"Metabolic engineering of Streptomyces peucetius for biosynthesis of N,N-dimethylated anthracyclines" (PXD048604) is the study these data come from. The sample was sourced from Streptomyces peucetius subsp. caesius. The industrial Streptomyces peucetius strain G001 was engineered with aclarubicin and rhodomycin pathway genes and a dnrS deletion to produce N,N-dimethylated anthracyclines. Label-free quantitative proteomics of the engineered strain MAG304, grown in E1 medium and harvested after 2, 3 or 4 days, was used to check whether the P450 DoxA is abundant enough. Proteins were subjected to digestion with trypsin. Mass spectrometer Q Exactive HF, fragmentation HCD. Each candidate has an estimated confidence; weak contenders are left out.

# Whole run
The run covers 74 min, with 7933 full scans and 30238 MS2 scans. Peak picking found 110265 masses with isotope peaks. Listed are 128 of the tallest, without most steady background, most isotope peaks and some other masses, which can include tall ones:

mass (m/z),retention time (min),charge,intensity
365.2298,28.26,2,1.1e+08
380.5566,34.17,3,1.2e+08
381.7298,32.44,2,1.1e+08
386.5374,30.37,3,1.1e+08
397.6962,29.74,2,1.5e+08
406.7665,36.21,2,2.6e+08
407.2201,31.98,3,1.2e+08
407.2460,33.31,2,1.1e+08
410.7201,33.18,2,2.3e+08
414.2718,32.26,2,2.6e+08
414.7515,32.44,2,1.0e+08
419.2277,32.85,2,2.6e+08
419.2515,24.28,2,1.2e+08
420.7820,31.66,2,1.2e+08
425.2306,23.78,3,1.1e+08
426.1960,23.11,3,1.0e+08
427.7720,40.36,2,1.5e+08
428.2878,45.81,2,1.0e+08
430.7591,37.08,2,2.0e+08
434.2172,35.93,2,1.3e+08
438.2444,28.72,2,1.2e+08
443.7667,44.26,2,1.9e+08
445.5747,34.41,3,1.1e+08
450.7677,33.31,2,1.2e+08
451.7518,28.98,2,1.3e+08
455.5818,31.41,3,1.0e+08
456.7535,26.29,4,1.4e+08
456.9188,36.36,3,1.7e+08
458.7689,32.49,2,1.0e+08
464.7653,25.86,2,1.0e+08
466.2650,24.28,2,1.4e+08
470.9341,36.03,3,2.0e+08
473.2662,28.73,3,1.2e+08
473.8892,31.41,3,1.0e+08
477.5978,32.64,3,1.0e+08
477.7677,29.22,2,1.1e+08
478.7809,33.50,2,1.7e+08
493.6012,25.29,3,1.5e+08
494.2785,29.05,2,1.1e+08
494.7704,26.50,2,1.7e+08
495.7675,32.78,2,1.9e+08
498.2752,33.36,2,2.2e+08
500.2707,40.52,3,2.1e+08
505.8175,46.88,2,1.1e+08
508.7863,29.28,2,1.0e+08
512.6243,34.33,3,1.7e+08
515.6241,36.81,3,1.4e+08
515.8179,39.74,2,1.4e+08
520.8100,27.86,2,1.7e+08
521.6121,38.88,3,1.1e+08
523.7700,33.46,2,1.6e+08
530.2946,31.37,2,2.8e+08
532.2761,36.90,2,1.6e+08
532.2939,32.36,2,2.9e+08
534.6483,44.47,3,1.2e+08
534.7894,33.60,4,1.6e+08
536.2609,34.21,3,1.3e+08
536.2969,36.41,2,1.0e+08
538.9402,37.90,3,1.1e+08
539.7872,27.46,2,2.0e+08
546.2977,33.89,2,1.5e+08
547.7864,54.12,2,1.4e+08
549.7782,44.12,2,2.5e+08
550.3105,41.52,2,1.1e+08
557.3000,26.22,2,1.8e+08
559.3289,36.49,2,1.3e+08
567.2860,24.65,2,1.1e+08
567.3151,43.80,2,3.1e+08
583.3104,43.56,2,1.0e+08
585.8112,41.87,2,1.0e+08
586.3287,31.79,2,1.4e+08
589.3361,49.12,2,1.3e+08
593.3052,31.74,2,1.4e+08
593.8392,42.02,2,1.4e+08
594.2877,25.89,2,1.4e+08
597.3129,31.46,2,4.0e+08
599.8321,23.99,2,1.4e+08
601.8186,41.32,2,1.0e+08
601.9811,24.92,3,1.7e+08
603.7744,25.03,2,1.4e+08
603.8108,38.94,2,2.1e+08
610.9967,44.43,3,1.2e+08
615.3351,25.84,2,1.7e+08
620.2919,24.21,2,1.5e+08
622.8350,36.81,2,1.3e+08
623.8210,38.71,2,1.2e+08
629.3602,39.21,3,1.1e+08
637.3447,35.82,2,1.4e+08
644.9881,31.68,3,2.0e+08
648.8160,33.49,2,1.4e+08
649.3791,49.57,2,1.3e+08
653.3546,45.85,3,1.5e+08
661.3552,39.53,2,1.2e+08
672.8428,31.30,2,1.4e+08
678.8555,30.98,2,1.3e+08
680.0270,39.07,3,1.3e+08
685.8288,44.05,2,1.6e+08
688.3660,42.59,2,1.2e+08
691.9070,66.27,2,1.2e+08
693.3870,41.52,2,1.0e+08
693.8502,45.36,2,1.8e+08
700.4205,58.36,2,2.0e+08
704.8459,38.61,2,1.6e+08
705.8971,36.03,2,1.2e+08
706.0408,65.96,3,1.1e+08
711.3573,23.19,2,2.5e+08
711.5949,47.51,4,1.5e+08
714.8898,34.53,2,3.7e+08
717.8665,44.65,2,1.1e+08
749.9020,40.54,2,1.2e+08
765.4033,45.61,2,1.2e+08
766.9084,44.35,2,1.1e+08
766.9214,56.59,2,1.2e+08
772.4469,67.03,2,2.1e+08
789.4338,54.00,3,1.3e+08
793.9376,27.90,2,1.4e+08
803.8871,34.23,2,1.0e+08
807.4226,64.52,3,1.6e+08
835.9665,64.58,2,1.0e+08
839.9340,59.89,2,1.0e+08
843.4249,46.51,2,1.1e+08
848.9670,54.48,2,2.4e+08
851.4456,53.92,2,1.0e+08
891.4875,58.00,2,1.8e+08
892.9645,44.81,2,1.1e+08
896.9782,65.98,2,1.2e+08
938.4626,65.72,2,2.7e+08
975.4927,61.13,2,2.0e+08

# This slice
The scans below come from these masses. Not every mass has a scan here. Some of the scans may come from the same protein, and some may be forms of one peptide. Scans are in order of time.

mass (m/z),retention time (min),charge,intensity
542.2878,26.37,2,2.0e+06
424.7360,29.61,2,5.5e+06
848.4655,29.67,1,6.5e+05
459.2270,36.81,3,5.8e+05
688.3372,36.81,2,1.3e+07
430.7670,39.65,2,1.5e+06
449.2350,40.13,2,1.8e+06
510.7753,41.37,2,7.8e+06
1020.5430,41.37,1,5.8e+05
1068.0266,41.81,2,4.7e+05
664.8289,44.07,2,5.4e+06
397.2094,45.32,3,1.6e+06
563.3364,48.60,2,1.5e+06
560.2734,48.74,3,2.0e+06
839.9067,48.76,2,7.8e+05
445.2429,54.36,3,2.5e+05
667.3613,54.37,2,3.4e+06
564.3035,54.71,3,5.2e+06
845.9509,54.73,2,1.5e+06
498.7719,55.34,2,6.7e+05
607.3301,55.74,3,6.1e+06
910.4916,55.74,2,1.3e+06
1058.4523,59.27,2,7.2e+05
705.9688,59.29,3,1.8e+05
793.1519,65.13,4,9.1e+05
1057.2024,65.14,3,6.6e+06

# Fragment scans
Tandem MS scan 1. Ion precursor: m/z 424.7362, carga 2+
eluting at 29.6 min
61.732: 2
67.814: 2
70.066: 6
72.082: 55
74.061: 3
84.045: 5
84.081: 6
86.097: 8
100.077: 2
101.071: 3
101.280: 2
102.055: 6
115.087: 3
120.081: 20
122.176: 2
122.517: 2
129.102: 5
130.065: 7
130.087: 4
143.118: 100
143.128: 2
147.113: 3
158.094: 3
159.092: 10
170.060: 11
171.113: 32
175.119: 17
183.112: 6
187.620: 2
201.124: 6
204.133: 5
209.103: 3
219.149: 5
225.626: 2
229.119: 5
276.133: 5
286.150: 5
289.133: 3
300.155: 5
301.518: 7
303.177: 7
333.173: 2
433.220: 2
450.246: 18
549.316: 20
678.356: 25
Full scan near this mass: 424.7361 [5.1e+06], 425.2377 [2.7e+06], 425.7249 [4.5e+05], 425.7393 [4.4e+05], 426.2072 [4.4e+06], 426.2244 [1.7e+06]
Top hit: AVEVFQR - very high
Annotation:
- 72.082: imm. V
- 84.045: imm. E-H2O
- 101.071: imm. Q
- 102.055: imm. E
- 120.081: imm. F
- 143.118: a(2)
- 158.094: y(1)-NH3
- 171.113: b(2)
- 175.119: y(1)
- 201.124: internal VE-CO
- 229.119: internal VE
- 276.133: internal FQ
- 286.150: y(2)-NH3
- 300.155: b(3)
- 303.177: y(2)
- 433.220: y(3)-NH3
- 450.246: y(3)
- 549.316: y(4)
- 678.356: y(5)

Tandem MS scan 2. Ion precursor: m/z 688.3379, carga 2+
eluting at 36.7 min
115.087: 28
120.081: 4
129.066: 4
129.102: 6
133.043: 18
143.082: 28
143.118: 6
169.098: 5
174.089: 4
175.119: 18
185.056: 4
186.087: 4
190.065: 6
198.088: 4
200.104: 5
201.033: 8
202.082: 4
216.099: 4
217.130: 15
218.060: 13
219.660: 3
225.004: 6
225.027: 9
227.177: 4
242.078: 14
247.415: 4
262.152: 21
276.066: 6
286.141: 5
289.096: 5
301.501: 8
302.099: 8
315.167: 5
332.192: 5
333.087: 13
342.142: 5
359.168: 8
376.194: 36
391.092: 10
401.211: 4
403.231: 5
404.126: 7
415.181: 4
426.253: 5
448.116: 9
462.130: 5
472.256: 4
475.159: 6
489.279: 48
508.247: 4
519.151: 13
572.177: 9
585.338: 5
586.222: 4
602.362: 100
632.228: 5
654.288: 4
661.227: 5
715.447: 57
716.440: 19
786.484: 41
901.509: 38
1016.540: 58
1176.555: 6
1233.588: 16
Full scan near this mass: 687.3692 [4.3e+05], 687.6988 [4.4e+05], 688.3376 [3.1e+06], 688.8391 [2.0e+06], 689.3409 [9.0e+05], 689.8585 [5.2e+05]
Top hit: AAGC(cam)DDAILLNSR - very high
Annotation:
- 115.087: a(2)
- 129.066: internal AG
- 133.043: imm. C(cam)
- 143.082: b(2)
- 174.089: internal NS-CO
- 175.119: y(1)
- 190.065: internal GC(cam)-CO
- 200.104: b(3)
- 202.082: internal NS
- 218.060: internal GC(cam)
- 227.177: internal IL
- 262.152: y(2)
- 276.066: internal C(cam)D
- 289.096: internal AGC(cam)
- 302.099: internal DDA
- 315.167: internal LNS
- 333.087: internal GC(cam)D
- 359.168: y(3)-NH3
- 376.194: y(3)
- 391.092: internal C(cam)DD
- 404.126: internal AGC(cam)D
- 415.181: internal DDAI
- 448.116: internal GC(cam)DD
- 462.130: internal C(cam)DDA
- 472.256: y(4)-NH3
- 475.159: b(5)
- 489.279: y(4)
- 572.177: b(6)-H2O
- 585.338: y(5)-NH3
- 602.362: y(5)
- 661.227: b(7)
- 715.447: y(6)
- 786.484: y(7)
- 901.509: y(8)
- 1016.540: y(9)
- 1176.555: y(10)
- 1233.588: y(11)

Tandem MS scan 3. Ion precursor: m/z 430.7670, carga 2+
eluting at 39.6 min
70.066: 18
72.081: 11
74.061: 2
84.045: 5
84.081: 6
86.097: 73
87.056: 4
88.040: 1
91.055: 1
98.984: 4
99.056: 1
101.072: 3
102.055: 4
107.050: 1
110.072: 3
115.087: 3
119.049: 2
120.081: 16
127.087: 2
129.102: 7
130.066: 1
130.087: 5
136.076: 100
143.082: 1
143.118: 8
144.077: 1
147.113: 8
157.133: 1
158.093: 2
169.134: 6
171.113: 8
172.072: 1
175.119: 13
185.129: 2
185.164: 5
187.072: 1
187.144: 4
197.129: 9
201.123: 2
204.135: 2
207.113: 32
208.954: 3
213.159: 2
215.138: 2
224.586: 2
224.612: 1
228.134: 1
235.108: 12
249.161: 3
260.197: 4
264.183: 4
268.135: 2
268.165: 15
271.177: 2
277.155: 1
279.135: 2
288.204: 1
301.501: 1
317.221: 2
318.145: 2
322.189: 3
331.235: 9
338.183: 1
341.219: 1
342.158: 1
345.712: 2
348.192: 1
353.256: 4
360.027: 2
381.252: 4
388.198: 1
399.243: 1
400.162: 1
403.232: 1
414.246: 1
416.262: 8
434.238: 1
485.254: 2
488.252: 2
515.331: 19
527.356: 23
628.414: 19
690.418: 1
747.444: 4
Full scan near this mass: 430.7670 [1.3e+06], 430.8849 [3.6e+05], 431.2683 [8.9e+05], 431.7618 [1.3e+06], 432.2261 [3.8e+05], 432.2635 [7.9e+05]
Top hit: LGYPVALK - moderate; else IGYPVALK - very low
Leucine and isoleucine cannot be told apart here.
Annotation (best match):
- 70.066: imm. P
- 72.081: imm. V
- 84.081: imm. K-NH3
- 86.097: imm. L/I
- 129.102: y(1)-H2O
- 130.087: y(1)-NH3
- 136.076: imm. Y
- 143.118: a(2)
- 147.113: y(1)
- 157.133: internal AL-CO
- 169.134: internal PV-CO
- 171.113: b(2)
- 185.129: internal AL
- 197.129: internal PV
- 260.197: y(2)
- 264.183: y(5)^2
- 268.165: internal PVA
- 318.145: internal GYP
- 331.235: y(3)
- 345.712: y(6)^2
- 381.252: internal PVAL
- 527.356: y(5)
- 690.418: y(6)
- 747.444: y(7)

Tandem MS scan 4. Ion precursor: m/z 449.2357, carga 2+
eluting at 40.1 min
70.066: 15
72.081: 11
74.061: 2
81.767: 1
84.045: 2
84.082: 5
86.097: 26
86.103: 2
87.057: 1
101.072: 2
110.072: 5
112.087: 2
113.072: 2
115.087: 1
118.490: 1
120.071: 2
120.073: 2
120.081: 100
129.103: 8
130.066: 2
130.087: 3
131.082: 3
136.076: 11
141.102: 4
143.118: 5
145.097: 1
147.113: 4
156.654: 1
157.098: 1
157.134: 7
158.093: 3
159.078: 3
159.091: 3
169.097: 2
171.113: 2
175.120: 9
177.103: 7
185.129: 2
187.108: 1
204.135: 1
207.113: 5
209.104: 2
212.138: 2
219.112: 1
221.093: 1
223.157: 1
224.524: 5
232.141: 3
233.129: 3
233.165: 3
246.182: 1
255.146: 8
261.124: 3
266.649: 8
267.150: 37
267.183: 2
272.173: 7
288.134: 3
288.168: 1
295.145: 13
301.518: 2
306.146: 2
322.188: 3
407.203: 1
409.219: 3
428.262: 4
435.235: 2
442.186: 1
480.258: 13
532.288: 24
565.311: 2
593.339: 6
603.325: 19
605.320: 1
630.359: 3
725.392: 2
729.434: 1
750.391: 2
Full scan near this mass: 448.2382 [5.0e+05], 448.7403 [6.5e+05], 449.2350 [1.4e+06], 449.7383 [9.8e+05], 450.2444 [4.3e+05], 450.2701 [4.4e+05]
Top hit: FFAPYPR - very high
Annotation:
- 70.066: imm. P
- 112.087: imm. R-NH3
- 120.081: imm. F
- 136.076: imm. Y
- 141.102: internal AP-CO
- 158.093: y(1)-NH3
- 169.097: internal AP
- 175.120: y(1)
- 219.112: internal FA
- 233.129: internal PY-CO
- 255.146: y(2)-NH3
- 261.124: internal PY
- 266.649: y(4)^2
- 267.150: a(2)
- 272.173: y(2)
- 295.145: b(2)
- 435.235: y(3)
- 532.288: y(4)
- 603.325: y(5)
- 750.391: y(6)
Likely interfering peptide: ASFLAYAR, 2+, precursor 449.74. Ions: b(2) 159.078, b(3) 306.146, y(3) 409.219, y(4) 480.258, y(5) 593.339

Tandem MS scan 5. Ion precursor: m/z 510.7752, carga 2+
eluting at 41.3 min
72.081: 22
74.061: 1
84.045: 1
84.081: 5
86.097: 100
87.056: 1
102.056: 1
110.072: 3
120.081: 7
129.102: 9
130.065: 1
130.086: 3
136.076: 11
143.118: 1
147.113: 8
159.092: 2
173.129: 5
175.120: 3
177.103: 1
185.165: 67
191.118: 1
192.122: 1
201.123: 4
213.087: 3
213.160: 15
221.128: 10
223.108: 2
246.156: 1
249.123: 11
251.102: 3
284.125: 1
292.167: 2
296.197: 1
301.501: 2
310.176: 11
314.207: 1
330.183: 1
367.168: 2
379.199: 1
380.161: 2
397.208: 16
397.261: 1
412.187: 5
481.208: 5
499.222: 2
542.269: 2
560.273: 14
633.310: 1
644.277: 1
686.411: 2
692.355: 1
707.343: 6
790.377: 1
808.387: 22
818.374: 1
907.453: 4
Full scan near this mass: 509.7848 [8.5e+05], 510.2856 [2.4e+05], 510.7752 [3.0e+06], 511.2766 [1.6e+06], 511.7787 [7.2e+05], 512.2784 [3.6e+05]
Top hit: IVTFYSYK - very high
Annotation:
- 72.081: imm. V
- 74.061: imm. T
- 84.081: imm. K-NH3
- 86.097: imm. L/I
- 120.081: imm. F
- 129.102: y(1)-H2O
- 130.086: y(1)-NH3
- 136.076: imm. Y
- 147.113: y(1)
- 173.129: internal VT-CO
- 185.165: a(2)
- 201.123: internal VT
- 213.160: b(2)
- 221.128: internal TF-CO
- 223.108: internal YS-CO
- 249.123: internal TF
- 251.102: internal YS
- 292.167: y(2)-H2O
- 296.197: b(3)-H2O
- 310.176: y(2)
- 314.207: b(3)
- 379.199: y(3)-H2O
- 397.208: y(3)
- 412.187: internal TFY
- 499.222: internal TFYS
- 560.273: y(4)
- 707.343: y(5)
- 790.377: y(6)-H2O
- 808.387: y(6)
- 907.453: y(7)

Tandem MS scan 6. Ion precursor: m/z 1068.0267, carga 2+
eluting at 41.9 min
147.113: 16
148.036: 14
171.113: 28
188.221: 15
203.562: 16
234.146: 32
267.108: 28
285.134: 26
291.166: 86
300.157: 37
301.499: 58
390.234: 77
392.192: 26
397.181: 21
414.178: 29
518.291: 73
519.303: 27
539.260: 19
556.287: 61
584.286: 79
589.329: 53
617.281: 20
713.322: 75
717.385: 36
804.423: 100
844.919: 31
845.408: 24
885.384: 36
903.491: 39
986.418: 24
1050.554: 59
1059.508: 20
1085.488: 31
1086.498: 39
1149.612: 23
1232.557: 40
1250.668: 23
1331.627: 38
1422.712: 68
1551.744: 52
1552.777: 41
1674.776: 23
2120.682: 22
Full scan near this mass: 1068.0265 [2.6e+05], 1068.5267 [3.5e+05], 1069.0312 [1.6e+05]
Top hit: VAEFHEGDTVFVSGAAGAVGSK - very high
Annotation:
- 147.113: y(1)
- 171.113: b(2)
- 234.146: y(2)
- 267.108: internal HE
- 285.134: internal FH
- 291.166: y(3)
- 300.157: b(3)
- 390.234: y(4)
- 414.178: internal EFH
- 518.291: y(6)
- 556.287: a(5)
- 584.286: b(5)
- 589.329: y(7)
- 713.322: b(6)
- 717.385: y(9)
- 804.423: y(10)
- 844.919: y(18)^2
- 885.384: b(8)
- 903.491: y(11)
- 986.418: b(9)
- 1050.554: y(12)
- 1059.508: prec-NH3^2
- 1085.488: b(10)
- 1086.498: b(10) iso1
- 1149.612: y(13)
- 1232.557: b(11)
- 1250.668: y(14)
- 1331.627: b(12)
- 1422.712: y(16)
- 1551.744: y(17)
- 1674.776: b(17)

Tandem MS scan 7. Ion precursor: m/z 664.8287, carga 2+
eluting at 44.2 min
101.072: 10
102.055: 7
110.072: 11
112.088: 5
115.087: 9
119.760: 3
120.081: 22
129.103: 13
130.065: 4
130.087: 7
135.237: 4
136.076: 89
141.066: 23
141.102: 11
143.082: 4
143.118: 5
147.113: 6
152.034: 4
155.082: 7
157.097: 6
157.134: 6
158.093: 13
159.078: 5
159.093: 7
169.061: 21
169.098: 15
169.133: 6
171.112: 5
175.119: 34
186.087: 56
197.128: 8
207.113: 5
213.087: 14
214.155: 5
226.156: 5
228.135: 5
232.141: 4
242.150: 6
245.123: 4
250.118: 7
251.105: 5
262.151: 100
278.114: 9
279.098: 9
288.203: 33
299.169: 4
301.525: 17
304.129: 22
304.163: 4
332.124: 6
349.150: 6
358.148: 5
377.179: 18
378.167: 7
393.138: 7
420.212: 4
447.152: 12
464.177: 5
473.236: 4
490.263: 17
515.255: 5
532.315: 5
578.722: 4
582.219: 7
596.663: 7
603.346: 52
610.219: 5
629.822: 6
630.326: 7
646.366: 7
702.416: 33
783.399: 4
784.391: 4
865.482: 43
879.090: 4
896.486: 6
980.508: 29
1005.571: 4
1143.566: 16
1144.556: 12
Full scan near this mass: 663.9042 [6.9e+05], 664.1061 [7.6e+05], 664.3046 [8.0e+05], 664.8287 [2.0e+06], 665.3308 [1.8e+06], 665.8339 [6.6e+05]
Top hit: ANYDYVLIDSR - very high
Annotation:
- 112.088: imm. R-NH3
- 136.076: imm. Y
- 158.093: a(2)
- 169.061: b(2)-NH3
- 175.119: y(1)
- 186.087: b(2)
- 245.123: y(2)-NH3
- 250.118: internal NY-CO
- 251.105: internal YD-CO
- 262.151: y(2)
- 278.114: internal NY
- 279.098: internal YD
- 332.124: b(3)-NH3
- 349.150: b(3)
- 377.179: y(3)
- 378.167: internal DYV
- 393.138: internal NYD
- 447.152: b(4)-NH3
- 464.177: b(4)
- 473.236: y(4)-NH3
- 490.263: y(4)
- 603.346: y(5)
- 610.219: b(5)-NH3
- 702.416: y(6)
- 865.482: y(7)
- 980.508: y(8)
- 1143.566: y(9)

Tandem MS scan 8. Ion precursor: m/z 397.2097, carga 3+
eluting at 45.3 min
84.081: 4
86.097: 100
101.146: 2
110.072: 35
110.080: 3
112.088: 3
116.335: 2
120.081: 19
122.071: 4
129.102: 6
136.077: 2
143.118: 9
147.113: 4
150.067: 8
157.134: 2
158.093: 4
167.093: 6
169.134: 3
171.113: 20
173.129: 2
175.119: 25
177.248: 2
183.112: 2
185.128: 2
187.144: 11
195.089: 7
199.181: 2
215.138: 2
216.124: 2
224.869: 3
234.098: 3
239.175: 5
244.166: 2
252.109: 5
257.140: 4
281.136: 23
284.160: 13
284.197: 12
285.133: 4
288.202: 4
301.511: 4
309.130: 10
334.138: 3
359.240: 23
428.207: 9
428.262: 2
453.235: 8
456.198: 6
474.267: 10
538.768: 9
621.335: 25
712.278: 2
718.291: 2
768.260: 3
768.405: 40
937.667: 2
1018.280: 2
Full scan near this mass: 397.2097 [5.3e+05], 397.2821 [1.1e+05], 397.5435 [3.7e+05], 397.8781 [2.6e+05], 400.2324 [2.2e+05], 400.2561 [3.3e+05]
Top hit: LGGGHFFDALR - very high
Annotation:
- 86.097: imm. L/I
- 110.072: imm. H
- 112.088: imm. R-NH3
- 120.081: imm. F
- 143.118: a(2)
- 157.134: internal AL-CO
- 158.093: y(1)-NH3
- 167.093: internal GH-CO
- 171.113: b(2)
- 175.119: y(1)
- 185.128: internal AL
- 195.089: internal GH
- 252.109: internal GGH
- 257.140: internal HF-CO
- 285.133: internal HF
- 288.202: y(2)
- 309.130: internal GGGH
- 334.138: internal FDA
- 359.240: y(3)
- 453.235: y(7)^2
- 474.267: y(4)
- 538.768: y(10)^2
- 621.335: y(5)
- 768.405: y(6)

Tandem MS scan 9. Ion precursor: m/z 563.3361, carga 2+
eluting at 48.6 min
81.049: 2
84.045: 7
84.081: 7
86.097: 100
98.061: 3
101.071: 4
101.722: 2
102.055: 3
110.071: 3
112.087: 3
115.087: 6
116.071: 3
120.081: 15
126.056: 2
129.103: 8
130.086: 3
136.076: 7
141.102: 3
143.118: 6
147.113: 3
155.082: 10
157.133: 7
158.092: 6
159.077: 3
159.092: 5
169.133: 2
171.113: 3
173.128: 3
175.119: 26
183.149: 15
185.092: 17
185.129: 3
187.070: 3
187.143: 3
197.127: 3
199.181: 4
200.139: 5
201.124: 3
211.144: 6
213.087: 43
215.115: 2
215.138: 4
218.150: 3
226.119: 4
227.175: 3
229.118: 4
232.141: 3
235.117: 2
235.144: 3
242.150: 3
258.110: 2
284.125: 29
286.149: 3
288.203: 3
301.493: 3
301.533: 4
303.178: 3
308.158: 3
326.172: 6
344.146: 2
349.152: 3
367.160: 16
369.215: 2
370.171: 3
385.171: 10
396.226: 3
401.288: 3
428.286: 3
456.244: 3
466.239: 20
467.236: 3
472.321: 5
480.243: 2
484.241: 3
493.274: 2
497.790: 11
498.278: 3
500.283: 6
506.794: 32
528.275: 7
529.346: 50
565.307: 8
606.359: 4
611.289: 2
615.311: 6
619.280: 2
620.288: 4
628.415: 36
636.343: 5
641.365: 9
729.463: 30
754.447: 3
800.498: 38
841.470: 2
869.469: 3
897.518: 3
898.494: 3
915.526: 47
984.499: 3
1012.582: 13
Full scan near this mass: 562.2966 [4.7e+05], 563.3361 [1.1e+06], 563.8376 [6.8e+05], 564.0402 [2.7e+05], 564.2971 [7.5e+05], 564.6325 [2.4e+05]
Top hit: IPDATVGALLR - very high
Annotation:
- 86.097: imm. L/I
- 112.087: imm. R-NH3
- 157.133: internal AL-CO
- 158.092: y(1)-NH3
- 159.077: internal DA-CO
- 173.128: internal TV-CO
- 175.119: y(1)
- 183.149: a(2)
- 185.092: internal PD-CO
- 185.129: internal AL
- 187.070: internal DA
- 199.181: internal LL-CO
- 201.124: internal TV
- 211.144: b(2)
- 213.087: internal PD
- 227.175: internal LL
- 242.150: internal GAL
- 284.125: internal PDA
- 288.203: y(2)
- 308.158: b(3)-H2O
- 326.172: b(3)
- 385.171: internal PDAT
- 401.288: y(3)
- 472.321: y(4)
- 480.243: b(5)-H2O
- 484.241: internal PDATV
- 497.790: y(10)-H2O^2
- 498.278: y(10)-NH3^2
- 506.794: y(10)^2
- 529.346: y(5)
- 628.415: y(6)
- 729.463: y(7)
- 800.498: y(8)
- 897.518: y(9)-H2O
- 898.494: y(9)-NH3
- 915.526: y(9)
- 1012.582: y(10)

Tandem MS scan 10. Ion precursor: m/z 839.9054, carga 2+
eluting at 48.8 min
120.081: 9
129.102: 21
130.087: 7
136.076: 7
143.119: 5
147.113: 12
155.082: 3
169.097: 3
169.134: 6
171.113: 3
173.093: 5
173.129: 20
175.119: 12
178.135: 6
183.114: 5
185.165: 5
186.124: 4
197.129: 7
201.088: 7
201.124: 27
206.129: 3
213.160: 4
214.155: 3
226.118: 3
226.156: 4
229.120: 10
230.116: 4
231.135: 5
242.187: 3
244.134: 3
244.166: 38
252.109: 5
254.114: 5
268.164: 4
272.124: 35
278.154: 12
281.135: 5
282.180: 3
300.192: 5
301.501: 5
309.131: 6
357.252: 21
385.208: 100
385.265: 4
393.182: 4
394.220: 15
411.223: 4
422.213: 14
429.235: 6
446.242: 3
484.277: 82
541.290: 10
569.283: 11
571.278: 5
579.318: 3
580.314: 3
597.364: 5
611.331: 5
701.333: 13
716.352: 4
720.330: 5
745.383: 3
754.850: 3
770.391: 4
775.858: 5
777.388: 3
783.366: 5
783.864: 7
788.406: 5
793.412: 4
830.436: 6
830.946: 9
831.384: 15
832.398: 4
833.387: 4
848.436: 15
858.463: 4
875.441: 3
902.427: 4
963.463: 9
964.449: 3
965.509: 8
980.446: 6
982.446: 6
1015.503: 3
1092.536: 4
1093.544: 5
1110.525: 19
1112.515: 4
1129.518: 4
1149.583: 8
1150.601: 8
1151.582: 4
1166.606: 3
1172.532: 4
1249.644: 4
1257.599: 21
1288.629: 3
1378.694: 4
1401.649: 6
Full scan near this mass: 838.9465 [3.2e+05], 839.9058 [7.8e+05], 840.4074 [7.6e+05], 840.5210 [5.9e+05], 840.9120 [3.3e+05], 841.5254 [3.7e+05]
Compared with scan 8, this peptide measures about 489.19 Da heavier. Shared peaks include scan 8's b(2). Moved by the same mass: scan 8's y(2) to 777.388 (y(6) here), y(3) to 848.436 (y(7) here), y(4) to 963.463 (y(8) here), y(5) to 1110.525 (y(9) here), y(6) to 1257.599 (y(10) here).
Top hit: LGGGHFFDALRDDMK - very high
Annotation:
- 120.081: imm. F
- 129.102: y(1)-H2O
- 130.087: y(1)-NH3
- 143.119: a(2)
- 147.113: y(1)
- 171.113: b(2)
- 252.109: internal GGH
- 278.154: y(2)
- 309.131: internal GGGH
- 393.182: y(3)
- 394.220: a(5)
- 422.213: b(5)
- 541.290: a(6)
- 569.283: b(6)
- 701.333: b(13)^2
- 716.352: b(7)
- 754.850: y(13)^2
- 777.388: y(6)
- 783.366: y(14)^2
- 783.864: y(14)^2 iso1
- 831.384: b(8)
- 848.436: y(7)
- 902.427: b(9)
- 963.463: y(8)
- 1015.503: b(10)
- 1092.536: y(9)-H2O
- 1093.544: y(9)-H2O iso1
- 1110.525: y(9)
- 1257.599: y(10)
- 1401.649: b(13)

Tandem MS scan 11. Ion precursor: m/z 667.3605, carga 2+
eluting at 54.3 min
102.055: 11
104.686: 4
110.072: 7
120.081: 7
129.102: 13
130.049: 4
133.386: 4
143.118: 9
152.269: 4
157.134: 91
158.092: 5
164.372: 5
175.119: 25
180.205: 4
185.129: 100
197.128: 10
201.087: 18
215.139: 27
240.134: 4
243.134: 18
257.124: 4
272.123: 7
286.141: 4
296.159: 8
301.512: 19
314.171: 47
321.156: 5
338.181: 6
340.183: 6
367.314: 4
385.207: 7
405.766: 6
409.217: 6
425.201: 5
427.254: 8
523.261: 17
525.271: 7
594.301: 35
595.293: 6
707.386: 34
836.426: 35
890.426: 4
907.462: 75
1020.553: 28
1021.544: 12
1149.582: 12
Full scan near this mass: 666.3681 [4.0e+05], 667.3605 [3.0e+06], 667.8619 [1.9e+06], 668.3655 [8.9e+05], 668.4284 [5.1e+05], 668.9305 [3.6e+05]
Top hit: ALEIAELANAYR - very high
Annotation:
- 102.055: imm. E
- 157.134: a(2)
- 158.092: y(1)-NH3
- 175.119: y(1)
- 185.129: b(2)
- 201.087: internal AE
- 215.139: internal LE-CO
- 243.134: internal LE
- 257.124: internal ANA
- 296.159: b(3)-H2O
- 314.171: b(3)
- 321.156: y(2)-NH3
- 338.181: y(2)
- 385.207: internal AELA
- 409.217: y(3)
- 427.254: b(4)
- 523.261: y(4)
- 594.301: y(5)
- 707.386: y(6)
- 836.426: y(7)
- 890.426: y(8)-NH3
- 907.462: y(8)
- 1020.553: y(9)
- 1149.582: y(10)

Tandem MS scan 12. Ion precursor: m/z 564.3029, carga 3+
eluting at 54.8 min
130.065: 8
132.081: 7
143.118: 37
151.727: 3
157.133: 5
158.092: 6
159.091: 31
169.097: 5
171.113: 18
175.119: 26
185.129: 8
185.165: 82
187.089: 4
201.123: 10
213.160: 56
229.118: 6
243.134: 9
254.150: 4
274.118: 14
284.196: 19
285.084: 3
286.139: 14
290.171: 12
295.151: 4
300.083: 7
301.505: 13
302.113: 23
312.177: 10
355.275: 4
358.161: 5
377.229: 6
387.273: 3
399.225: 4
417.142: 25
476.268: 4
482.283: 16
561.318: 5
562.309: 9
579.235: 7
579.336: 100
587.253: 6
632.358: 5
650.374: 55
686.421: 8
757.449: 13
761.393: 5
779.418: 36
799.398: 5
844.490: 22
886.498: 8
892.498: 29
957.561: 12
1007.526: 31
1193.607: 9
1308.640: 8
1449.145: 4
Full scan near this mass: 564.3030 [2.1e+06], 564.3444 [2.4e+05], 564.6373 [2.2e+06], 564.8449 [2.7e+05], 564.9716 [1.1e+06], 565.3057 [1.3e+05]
Top hit: VLAVDWDLEAPGLHR - very high
Annotation:
- 143.118: internal AV-CO
- 157.133: internal LA-CO
- 158.092: y(1)-NH3
- 159.091: imm. W
- 169.097: internal AP
- 171.113: internal AV
- 175.119: y(1)
- 185.129: internal LA
- 185.165: a(2)
- 201.123: internal DL-CO
- 213.160: b(2)
- 229.118: internal DL
- 243.134: internal LE
- 274.118: internal DW-CO
- 284.196: b(3)
- 286.139: internal AVD
- 290.171: y(5)^2
- 295.151: y(2)-NH3
- 302.113: internal DW
- 312.177: y(2)
- 358.161: internal DLE
- 399.225: internal LAVD
- 417.142: internal DWD
- 482.283: y(4)
- 562.309: y(5)-NH3
- 579.336: y(5)
- 650.374: y(6)
- 779.418: y(7)
- 799.398: b(7)
- 892.498: y(8)
- 1007.526: y(9)
- 1193.607: y(10)
- 1308.640: y(11)

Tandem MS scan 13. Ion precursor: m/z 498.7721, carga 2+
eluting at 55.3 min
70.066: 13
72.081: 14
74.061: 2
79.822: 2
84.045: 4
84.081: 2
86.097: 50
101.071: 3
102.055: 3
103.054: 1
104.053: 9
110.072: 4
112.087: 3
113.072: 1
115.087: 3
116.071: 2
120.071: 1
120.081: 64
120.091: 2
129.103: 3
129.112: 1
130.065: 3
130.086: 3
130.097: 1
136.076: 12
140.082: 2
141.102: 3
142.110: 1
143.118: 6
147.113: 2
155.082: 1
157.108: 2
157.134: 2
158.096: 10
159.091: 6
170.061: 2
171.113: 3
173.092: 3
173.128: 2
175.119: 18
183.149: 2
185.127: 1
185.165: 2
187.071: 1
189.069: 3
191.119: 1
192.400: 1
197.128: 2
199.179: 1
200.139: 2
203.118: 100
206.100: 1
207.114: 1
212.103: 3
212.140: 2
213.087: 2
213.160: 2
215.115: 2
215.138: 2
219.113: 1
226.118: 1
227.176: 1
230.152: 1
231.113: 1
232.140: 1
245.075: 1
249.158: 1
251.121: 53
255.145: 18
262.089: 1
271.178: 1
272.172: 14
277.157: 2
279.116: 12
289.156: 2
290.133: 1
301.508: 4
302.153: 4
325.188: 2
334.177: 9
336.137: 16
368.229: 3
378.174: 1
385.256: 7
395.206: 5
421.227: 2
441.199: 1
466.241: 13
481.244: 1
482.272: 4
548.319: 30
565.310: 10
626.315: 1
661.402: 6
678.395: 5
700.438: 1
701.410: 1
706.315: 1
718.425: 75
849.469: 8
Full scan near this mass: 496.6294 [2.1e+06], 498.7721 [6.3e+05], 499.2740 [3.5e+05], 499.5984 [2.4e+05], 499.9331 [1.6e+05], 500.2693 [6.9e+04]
Top hit: FMGLYLPR - very high
Annotation:
- 70.066: imm. P
- 86.097: imm. L/I
- 104.053: imm. M
- 112.087: imm. R-NH3
- 120.081: imm. F
- 129.112: imm. R
- 136.076: imm. Y
- 143.118: internal GL-CO
- 157.108: y(1)-H2O
- 171.113: internal GL
- 175.119: y(1)
- 189.069: internal MG
- 249.158: internal LY-CO
- 251.121: a(2)
- 255.145: y(2)-NH3
- 272.172: y(2)
- 277.157: internal LY
- 279.116: b(2)
- 302.153: internal MGL
- 334.177: internal GLY
- 336.137: b(3)
- 368.229: y(3)-NH3
- 385.256: y(3)
- 548.319: y(4)
- 661.402: y(5)
- 718.425: y(6)
- 849.469: y(7)

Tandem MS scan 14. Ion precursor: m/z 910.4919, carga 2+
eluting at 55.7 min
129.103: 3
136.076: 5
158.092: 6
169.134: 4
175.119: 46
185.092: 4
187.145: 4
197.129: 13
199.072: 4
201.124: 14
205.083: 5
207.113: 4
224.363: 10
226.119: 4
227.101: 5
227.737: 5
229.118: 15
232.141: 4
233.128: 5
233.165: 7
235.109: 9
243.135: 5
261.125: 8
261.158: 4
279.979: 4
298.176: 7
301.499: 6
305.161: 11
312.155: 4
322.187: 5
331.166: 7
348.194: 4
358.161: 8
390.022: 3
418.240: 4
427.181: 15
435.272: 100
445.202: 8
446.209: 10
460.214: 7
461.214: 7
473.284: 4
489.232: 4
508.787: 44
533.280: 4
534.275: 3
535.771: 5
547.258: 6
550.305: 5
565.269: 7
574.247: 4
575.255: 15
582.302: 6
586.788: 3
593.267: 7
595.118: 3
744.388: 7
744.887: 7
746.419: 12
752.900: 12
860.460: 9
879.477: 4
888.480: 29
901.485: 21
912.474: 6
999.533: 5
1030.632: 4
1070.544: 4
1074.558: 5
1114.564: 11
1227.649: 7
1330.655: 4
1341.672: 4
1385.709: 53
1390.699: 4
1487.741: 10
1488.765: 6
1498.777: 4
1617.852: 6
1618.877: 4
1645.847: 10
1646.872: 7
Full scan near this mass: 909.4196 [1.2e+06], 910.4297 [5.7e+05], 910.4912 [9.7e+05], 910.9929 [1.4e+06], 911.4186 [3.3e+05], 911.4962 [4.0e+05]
Top hit: LTTPYIDRNPVDLFR - very high
Annotation:
- 136.076: imm. Y
- 158.092: y(1)-NH3
- 175.119: y(1)
- 187.145: a(2)
- 197.129: b(2)-H2O
- 201.124: internal ID-CO
- 229.118: internal ID
- 233.128: internal PY-CO
- 233.165: internal LF-CO
- 261.125: internal PY
- 261.158: internal LF
- 298.176: b(3)-H2O
- 305.161: y(2)-NH3
- 312.155: internal PVD
- 322.187: y(2)
- 418.240: y(3)-NH3
- 435.272: y(3)
- 489.232: internal PYID
- 508.787: y(8)^2
- 533.280: y(4)-NH3
- 550.305: y(4)
- 744.388: y(12)-NH3^2
- 744.887: y(12)-NH3^2 iso1
- 746.419: y(6)
- 752.900: y(12)^2
- 860.460: y(7)
- 901.485: prec-H2O^2
- 999.533: y(8)-NH3
- 1074.558: b(9)
- 1114.564: y(9)-NH3
- 1227.649: y(10)-NH3
- 1385.709: b(12)
- 1390.699: y(11)-NH3
- 1498.777: b(13)
- 1645.847: b(14)

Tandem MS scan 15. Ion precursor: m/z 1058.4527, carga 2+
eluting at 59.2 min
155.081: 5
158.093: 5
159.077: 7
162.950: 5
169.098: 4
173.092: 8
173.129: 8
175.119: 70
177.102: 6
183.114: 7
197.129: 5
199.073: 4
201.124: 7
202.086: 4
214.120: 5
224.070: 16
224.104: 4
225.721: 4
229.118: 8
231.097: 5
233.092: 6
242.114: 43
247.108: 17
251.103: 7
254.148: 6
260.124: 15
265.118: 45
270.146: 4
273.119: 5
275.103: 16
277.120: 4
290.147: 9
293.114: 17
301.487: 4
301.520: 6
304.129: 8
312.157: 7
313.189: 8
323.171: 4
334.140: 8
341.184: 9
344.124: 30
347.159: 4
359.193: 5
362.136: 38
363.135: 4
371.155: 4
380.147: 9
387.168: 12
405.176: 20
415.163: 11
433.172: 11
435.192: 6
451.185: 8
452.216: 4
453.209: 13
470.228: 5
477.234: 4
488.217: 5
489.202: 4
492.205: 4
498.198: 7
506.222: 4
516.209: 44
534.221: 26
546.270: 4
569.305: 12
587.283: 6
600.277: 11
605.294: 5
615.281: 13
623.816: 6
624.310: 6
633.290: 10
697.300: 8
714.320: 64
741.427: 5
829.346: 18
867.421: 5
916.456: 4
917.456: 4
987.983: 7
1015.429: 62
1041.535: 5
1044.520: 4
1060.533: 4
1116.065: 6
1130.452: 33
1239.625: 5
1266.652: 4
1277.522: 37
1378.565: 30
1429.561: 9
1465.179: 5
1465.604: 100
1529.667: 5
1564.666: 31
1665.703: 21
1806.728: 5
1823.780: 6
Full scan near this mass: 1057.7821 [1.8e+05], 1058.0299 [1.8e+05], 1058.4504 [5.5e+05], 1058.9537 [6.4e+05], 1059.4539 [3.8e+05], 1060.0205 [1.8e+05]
Top hit: EYSATVSTFDWDNFYDR - very high
Annotation:
- 155.081: internal AT-H2O
- 158.093: y(1)-NH3
- 159.077: internal SA
- 173.092: internal AT
- 173.129: internal TV-CO
- 175.119: y(1)
- 183.114: internal TV-H2O
- 201.124: internal TV
- 233.092: internal YS-H2O
- 242.114: internal SAT-H2O
- 251.103: internal YS
- 260.124: internal SAT
- 265.118: a(2)
- 273.119: y(2)-NH3
- 275.103: b(2)-H2O
- 290.147: y(2)
- 293.114: b(2)
- 359.193: internal SATV
- 362.136: b(3)-H2O
- 380.147: b(3)
- 433.172: b(4)-H2O
- 435.192: y(3)-H2O
- 451.185: b(4)
- 453.209: y(3)
- 534.221: b(5)-H2O
- 600.277: y(4)
- 633.290: b(6)-H2O
- 697.300: y(5)-NH3
- 714.320: y(5)
- 829.346: y(6)
- 1015.429: y(7)
- 1130.452: y(8)
- 1277.522: y(9)
- 1378.565: y(10)
- 1465.604: y(11)
- 1564.666: y(12)
- 1665.703: y(13)
- 1823.780: y(15)

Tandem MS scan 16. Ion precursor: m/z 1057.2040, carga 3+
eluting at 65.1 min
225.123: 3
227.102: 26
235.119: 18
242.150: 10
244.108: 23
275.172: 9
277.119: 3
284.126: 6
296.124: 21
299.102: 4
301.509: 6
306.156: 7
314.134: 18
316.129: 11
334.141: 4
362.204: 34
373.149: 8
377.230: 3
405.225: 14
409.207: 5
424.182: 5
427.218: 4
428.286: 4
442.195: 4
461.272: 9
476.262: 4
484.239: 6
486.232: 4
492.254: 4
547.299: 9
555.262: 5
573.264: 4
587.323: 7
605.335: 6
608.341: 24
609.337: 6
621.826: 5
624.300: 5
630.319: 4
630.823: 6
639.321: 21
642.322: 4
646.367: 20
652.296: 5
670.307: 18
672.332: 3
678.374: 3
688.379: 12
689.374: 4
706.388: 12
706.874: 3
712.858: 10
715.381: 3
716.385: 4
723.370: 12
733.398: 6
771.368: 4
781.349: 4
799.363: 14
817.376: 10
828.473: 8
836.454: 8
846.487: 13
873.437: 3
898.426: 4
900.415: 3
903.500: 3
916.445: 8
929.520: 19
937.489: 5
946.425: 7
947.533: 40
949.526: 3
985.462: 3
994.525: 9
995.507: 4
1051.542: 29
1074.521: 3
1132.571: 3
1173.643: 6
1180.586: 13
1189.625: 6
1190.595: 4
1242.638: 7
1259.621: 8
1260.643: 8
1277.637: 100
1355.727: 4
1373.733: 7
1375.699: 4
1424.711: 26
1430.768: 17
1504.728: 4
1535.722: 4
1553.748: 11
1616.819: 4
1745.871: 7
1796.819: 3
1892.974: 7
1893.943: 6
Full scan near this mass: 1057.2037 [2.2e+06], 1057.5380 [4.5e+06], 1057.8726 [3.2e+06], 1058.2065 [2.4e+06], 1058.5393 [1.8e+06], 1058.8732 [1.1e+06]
Top hit: IQPHAVSLTPESLGWEFPEGGTLDFVSAGK - very high
Annotation:
- 225.123: b(2)-NH3
- 227.102: internal PE
- 235.119: internal PH
- 242.150: b(2)
- 244.108: internal GW
- 275.172: y(3)
- 277.119: internal EF
- 284.126: internal PEG
- 296.124: internal PES-H2O
- 306.156: internal PHA
- 314.134: internal PES
- 316.129: internal WE
- 362.204: y(4)
- 373.149: internal GWE
- 405.225: internal PHAV
- 427.218: internal PESL
- 442.195: internal PEGGT
- 461.272: y(5)
- 476.262: b(4)
- 484.239: internal PESLG
- 486.232: internal LGWE
- 492.254: internal PHAVS
- 547.299: b(5)
- 587.323: b(11)^2
- 608.341: y(6)
- 621.826: b(12)-H2O^2
- 630.319: y(13)-H2O^2
- 630.823: b(12)^2
- 639.321: y(13)^2
- 646.367: b(6)
- 678.374: b(13)-H2O^2
- 706.874: b(14)-H2O^2
- 712.858: y(14)^2
- 715.381: b(7)-H2O
- 716.385: b(7)-NH3
- 723.370: y(7)
- 733.398: b(7)
- 828.473: b(8)-H2O
- 836.454: y(8)
- 846.487: b(8)
- 873.437: b(16)^2
- 929.520: b(9)-H2O
- 937.489: y(9)
- 947.533: b(9)
- 994.525: y(10)
- 995.507: b(18)^2
- 1051.542: y(11)
- 1173.643: b(11)
- 1180.586: y(12)
- 1242.638: b(12)-H2O
- 1259.621: y(13)-H2O
- 1260.643: b(12)
- 1277.637: y(13)
- 1355.727: b(13)-H2O
- 1373.733: b(13)
- 1424.711: y(14)
- 1430.768: b(14)
- 1535.722: y(15)-H2O
- 1553.748: y(15)
- 1616.819: b(15)
- 1745.871: b(16)
- 1796.819: y(17)
- 1892.974: b(17)

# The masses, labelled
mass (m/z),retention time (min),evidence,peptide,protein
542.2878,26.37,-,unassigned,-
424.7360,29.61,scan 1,AVEVFQR,fxsT
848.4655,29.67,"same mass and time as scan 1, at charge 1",AVEVFQR,fxsT
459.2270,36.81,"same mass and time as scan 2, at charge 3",AAGC(cam)DDAILLNSR,-
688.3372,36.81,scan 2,AAGC(cam)DDAILLNSR,-
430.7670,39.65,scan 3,LGYPVALK (I or L uncertain),GNAT family N-acetyltransferase (A0ABY6ID49)
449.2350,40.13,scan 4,FFAPYPR,GNAT family N-acetyltransferase (A0ABY6ID49)
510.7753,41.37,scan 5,IVTFYSYK,fxsT
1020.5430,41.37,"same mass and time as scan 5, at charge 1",IVTFYSYK,fxsT
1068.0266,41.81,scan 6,VAEFHEGDTVFVSGAAGAVGSK,-
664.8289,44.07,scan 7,ANYDYVLIDSR,fxsT
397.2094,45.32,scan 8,LGGGHFFDALR,fxsT
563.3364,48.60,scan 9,IPDATVGALLR,GNAT family N-acetyltransferase (A0ABY6ID49)
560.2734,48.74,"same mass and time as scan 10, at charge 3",LGGGHFFDALRDDMK,fxsT
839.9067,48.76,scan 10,LGGGHFFDALRDDMK,fxsT
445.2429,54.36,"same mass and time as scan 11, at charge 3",ALEIAELANAYR,-
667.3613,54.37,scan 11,ALEIAELANAYR,-
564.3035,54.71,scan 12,VLAVDWDLEAPGLHR,fxsT
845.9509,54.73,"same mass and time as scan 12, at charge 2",VLAVDWDLEAPGLHR,fxsT
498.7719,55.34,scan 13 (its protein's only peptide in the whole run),FMGLYLPR,FtsW/RodA/SpoVE family cell cycle protein (A0ABY6IC56) (rests on one peptide)
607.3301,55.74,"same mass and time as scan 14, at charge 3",LTTPYIDRNPVDLFR,fxsT
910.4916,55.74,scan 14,LTTPYIDRNPVDLFR,fxsT
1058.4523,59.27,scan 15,EYSATVSTFDWDNFYDR,fxsT
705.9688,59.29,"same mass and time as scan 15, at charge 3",EYSATVSTFDWDNFYDR,fxsT
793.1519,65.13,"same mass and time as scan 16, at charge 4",IQPHAVSLTPESLGWEFPEGGTLDFVSAGK,fxsT
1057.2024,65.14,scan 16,IQPHAVSLTPESLGWEFPEGGTLDFVSAGK,fxsT

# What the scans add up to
- Scans 1, 5, 7, 8, 10, 12, 14, 15 and 16: 9 peptides of FxSxx-COOH system tetratricopeptide repeat protein (fxsT, A0ABY6I2X8). These scans cover residues 9-16, 39-53, 98-127, 131-173, 405-411 and 434-448 of its 1313 residues.
- Scans 3, 4 and 9: 3 peptides of GNAT family N-acetyltransferase (OGH68_27920, A0ABY6ID49). These scans cover residues 54-60, 466-476 and 798-805 of its 987 residues.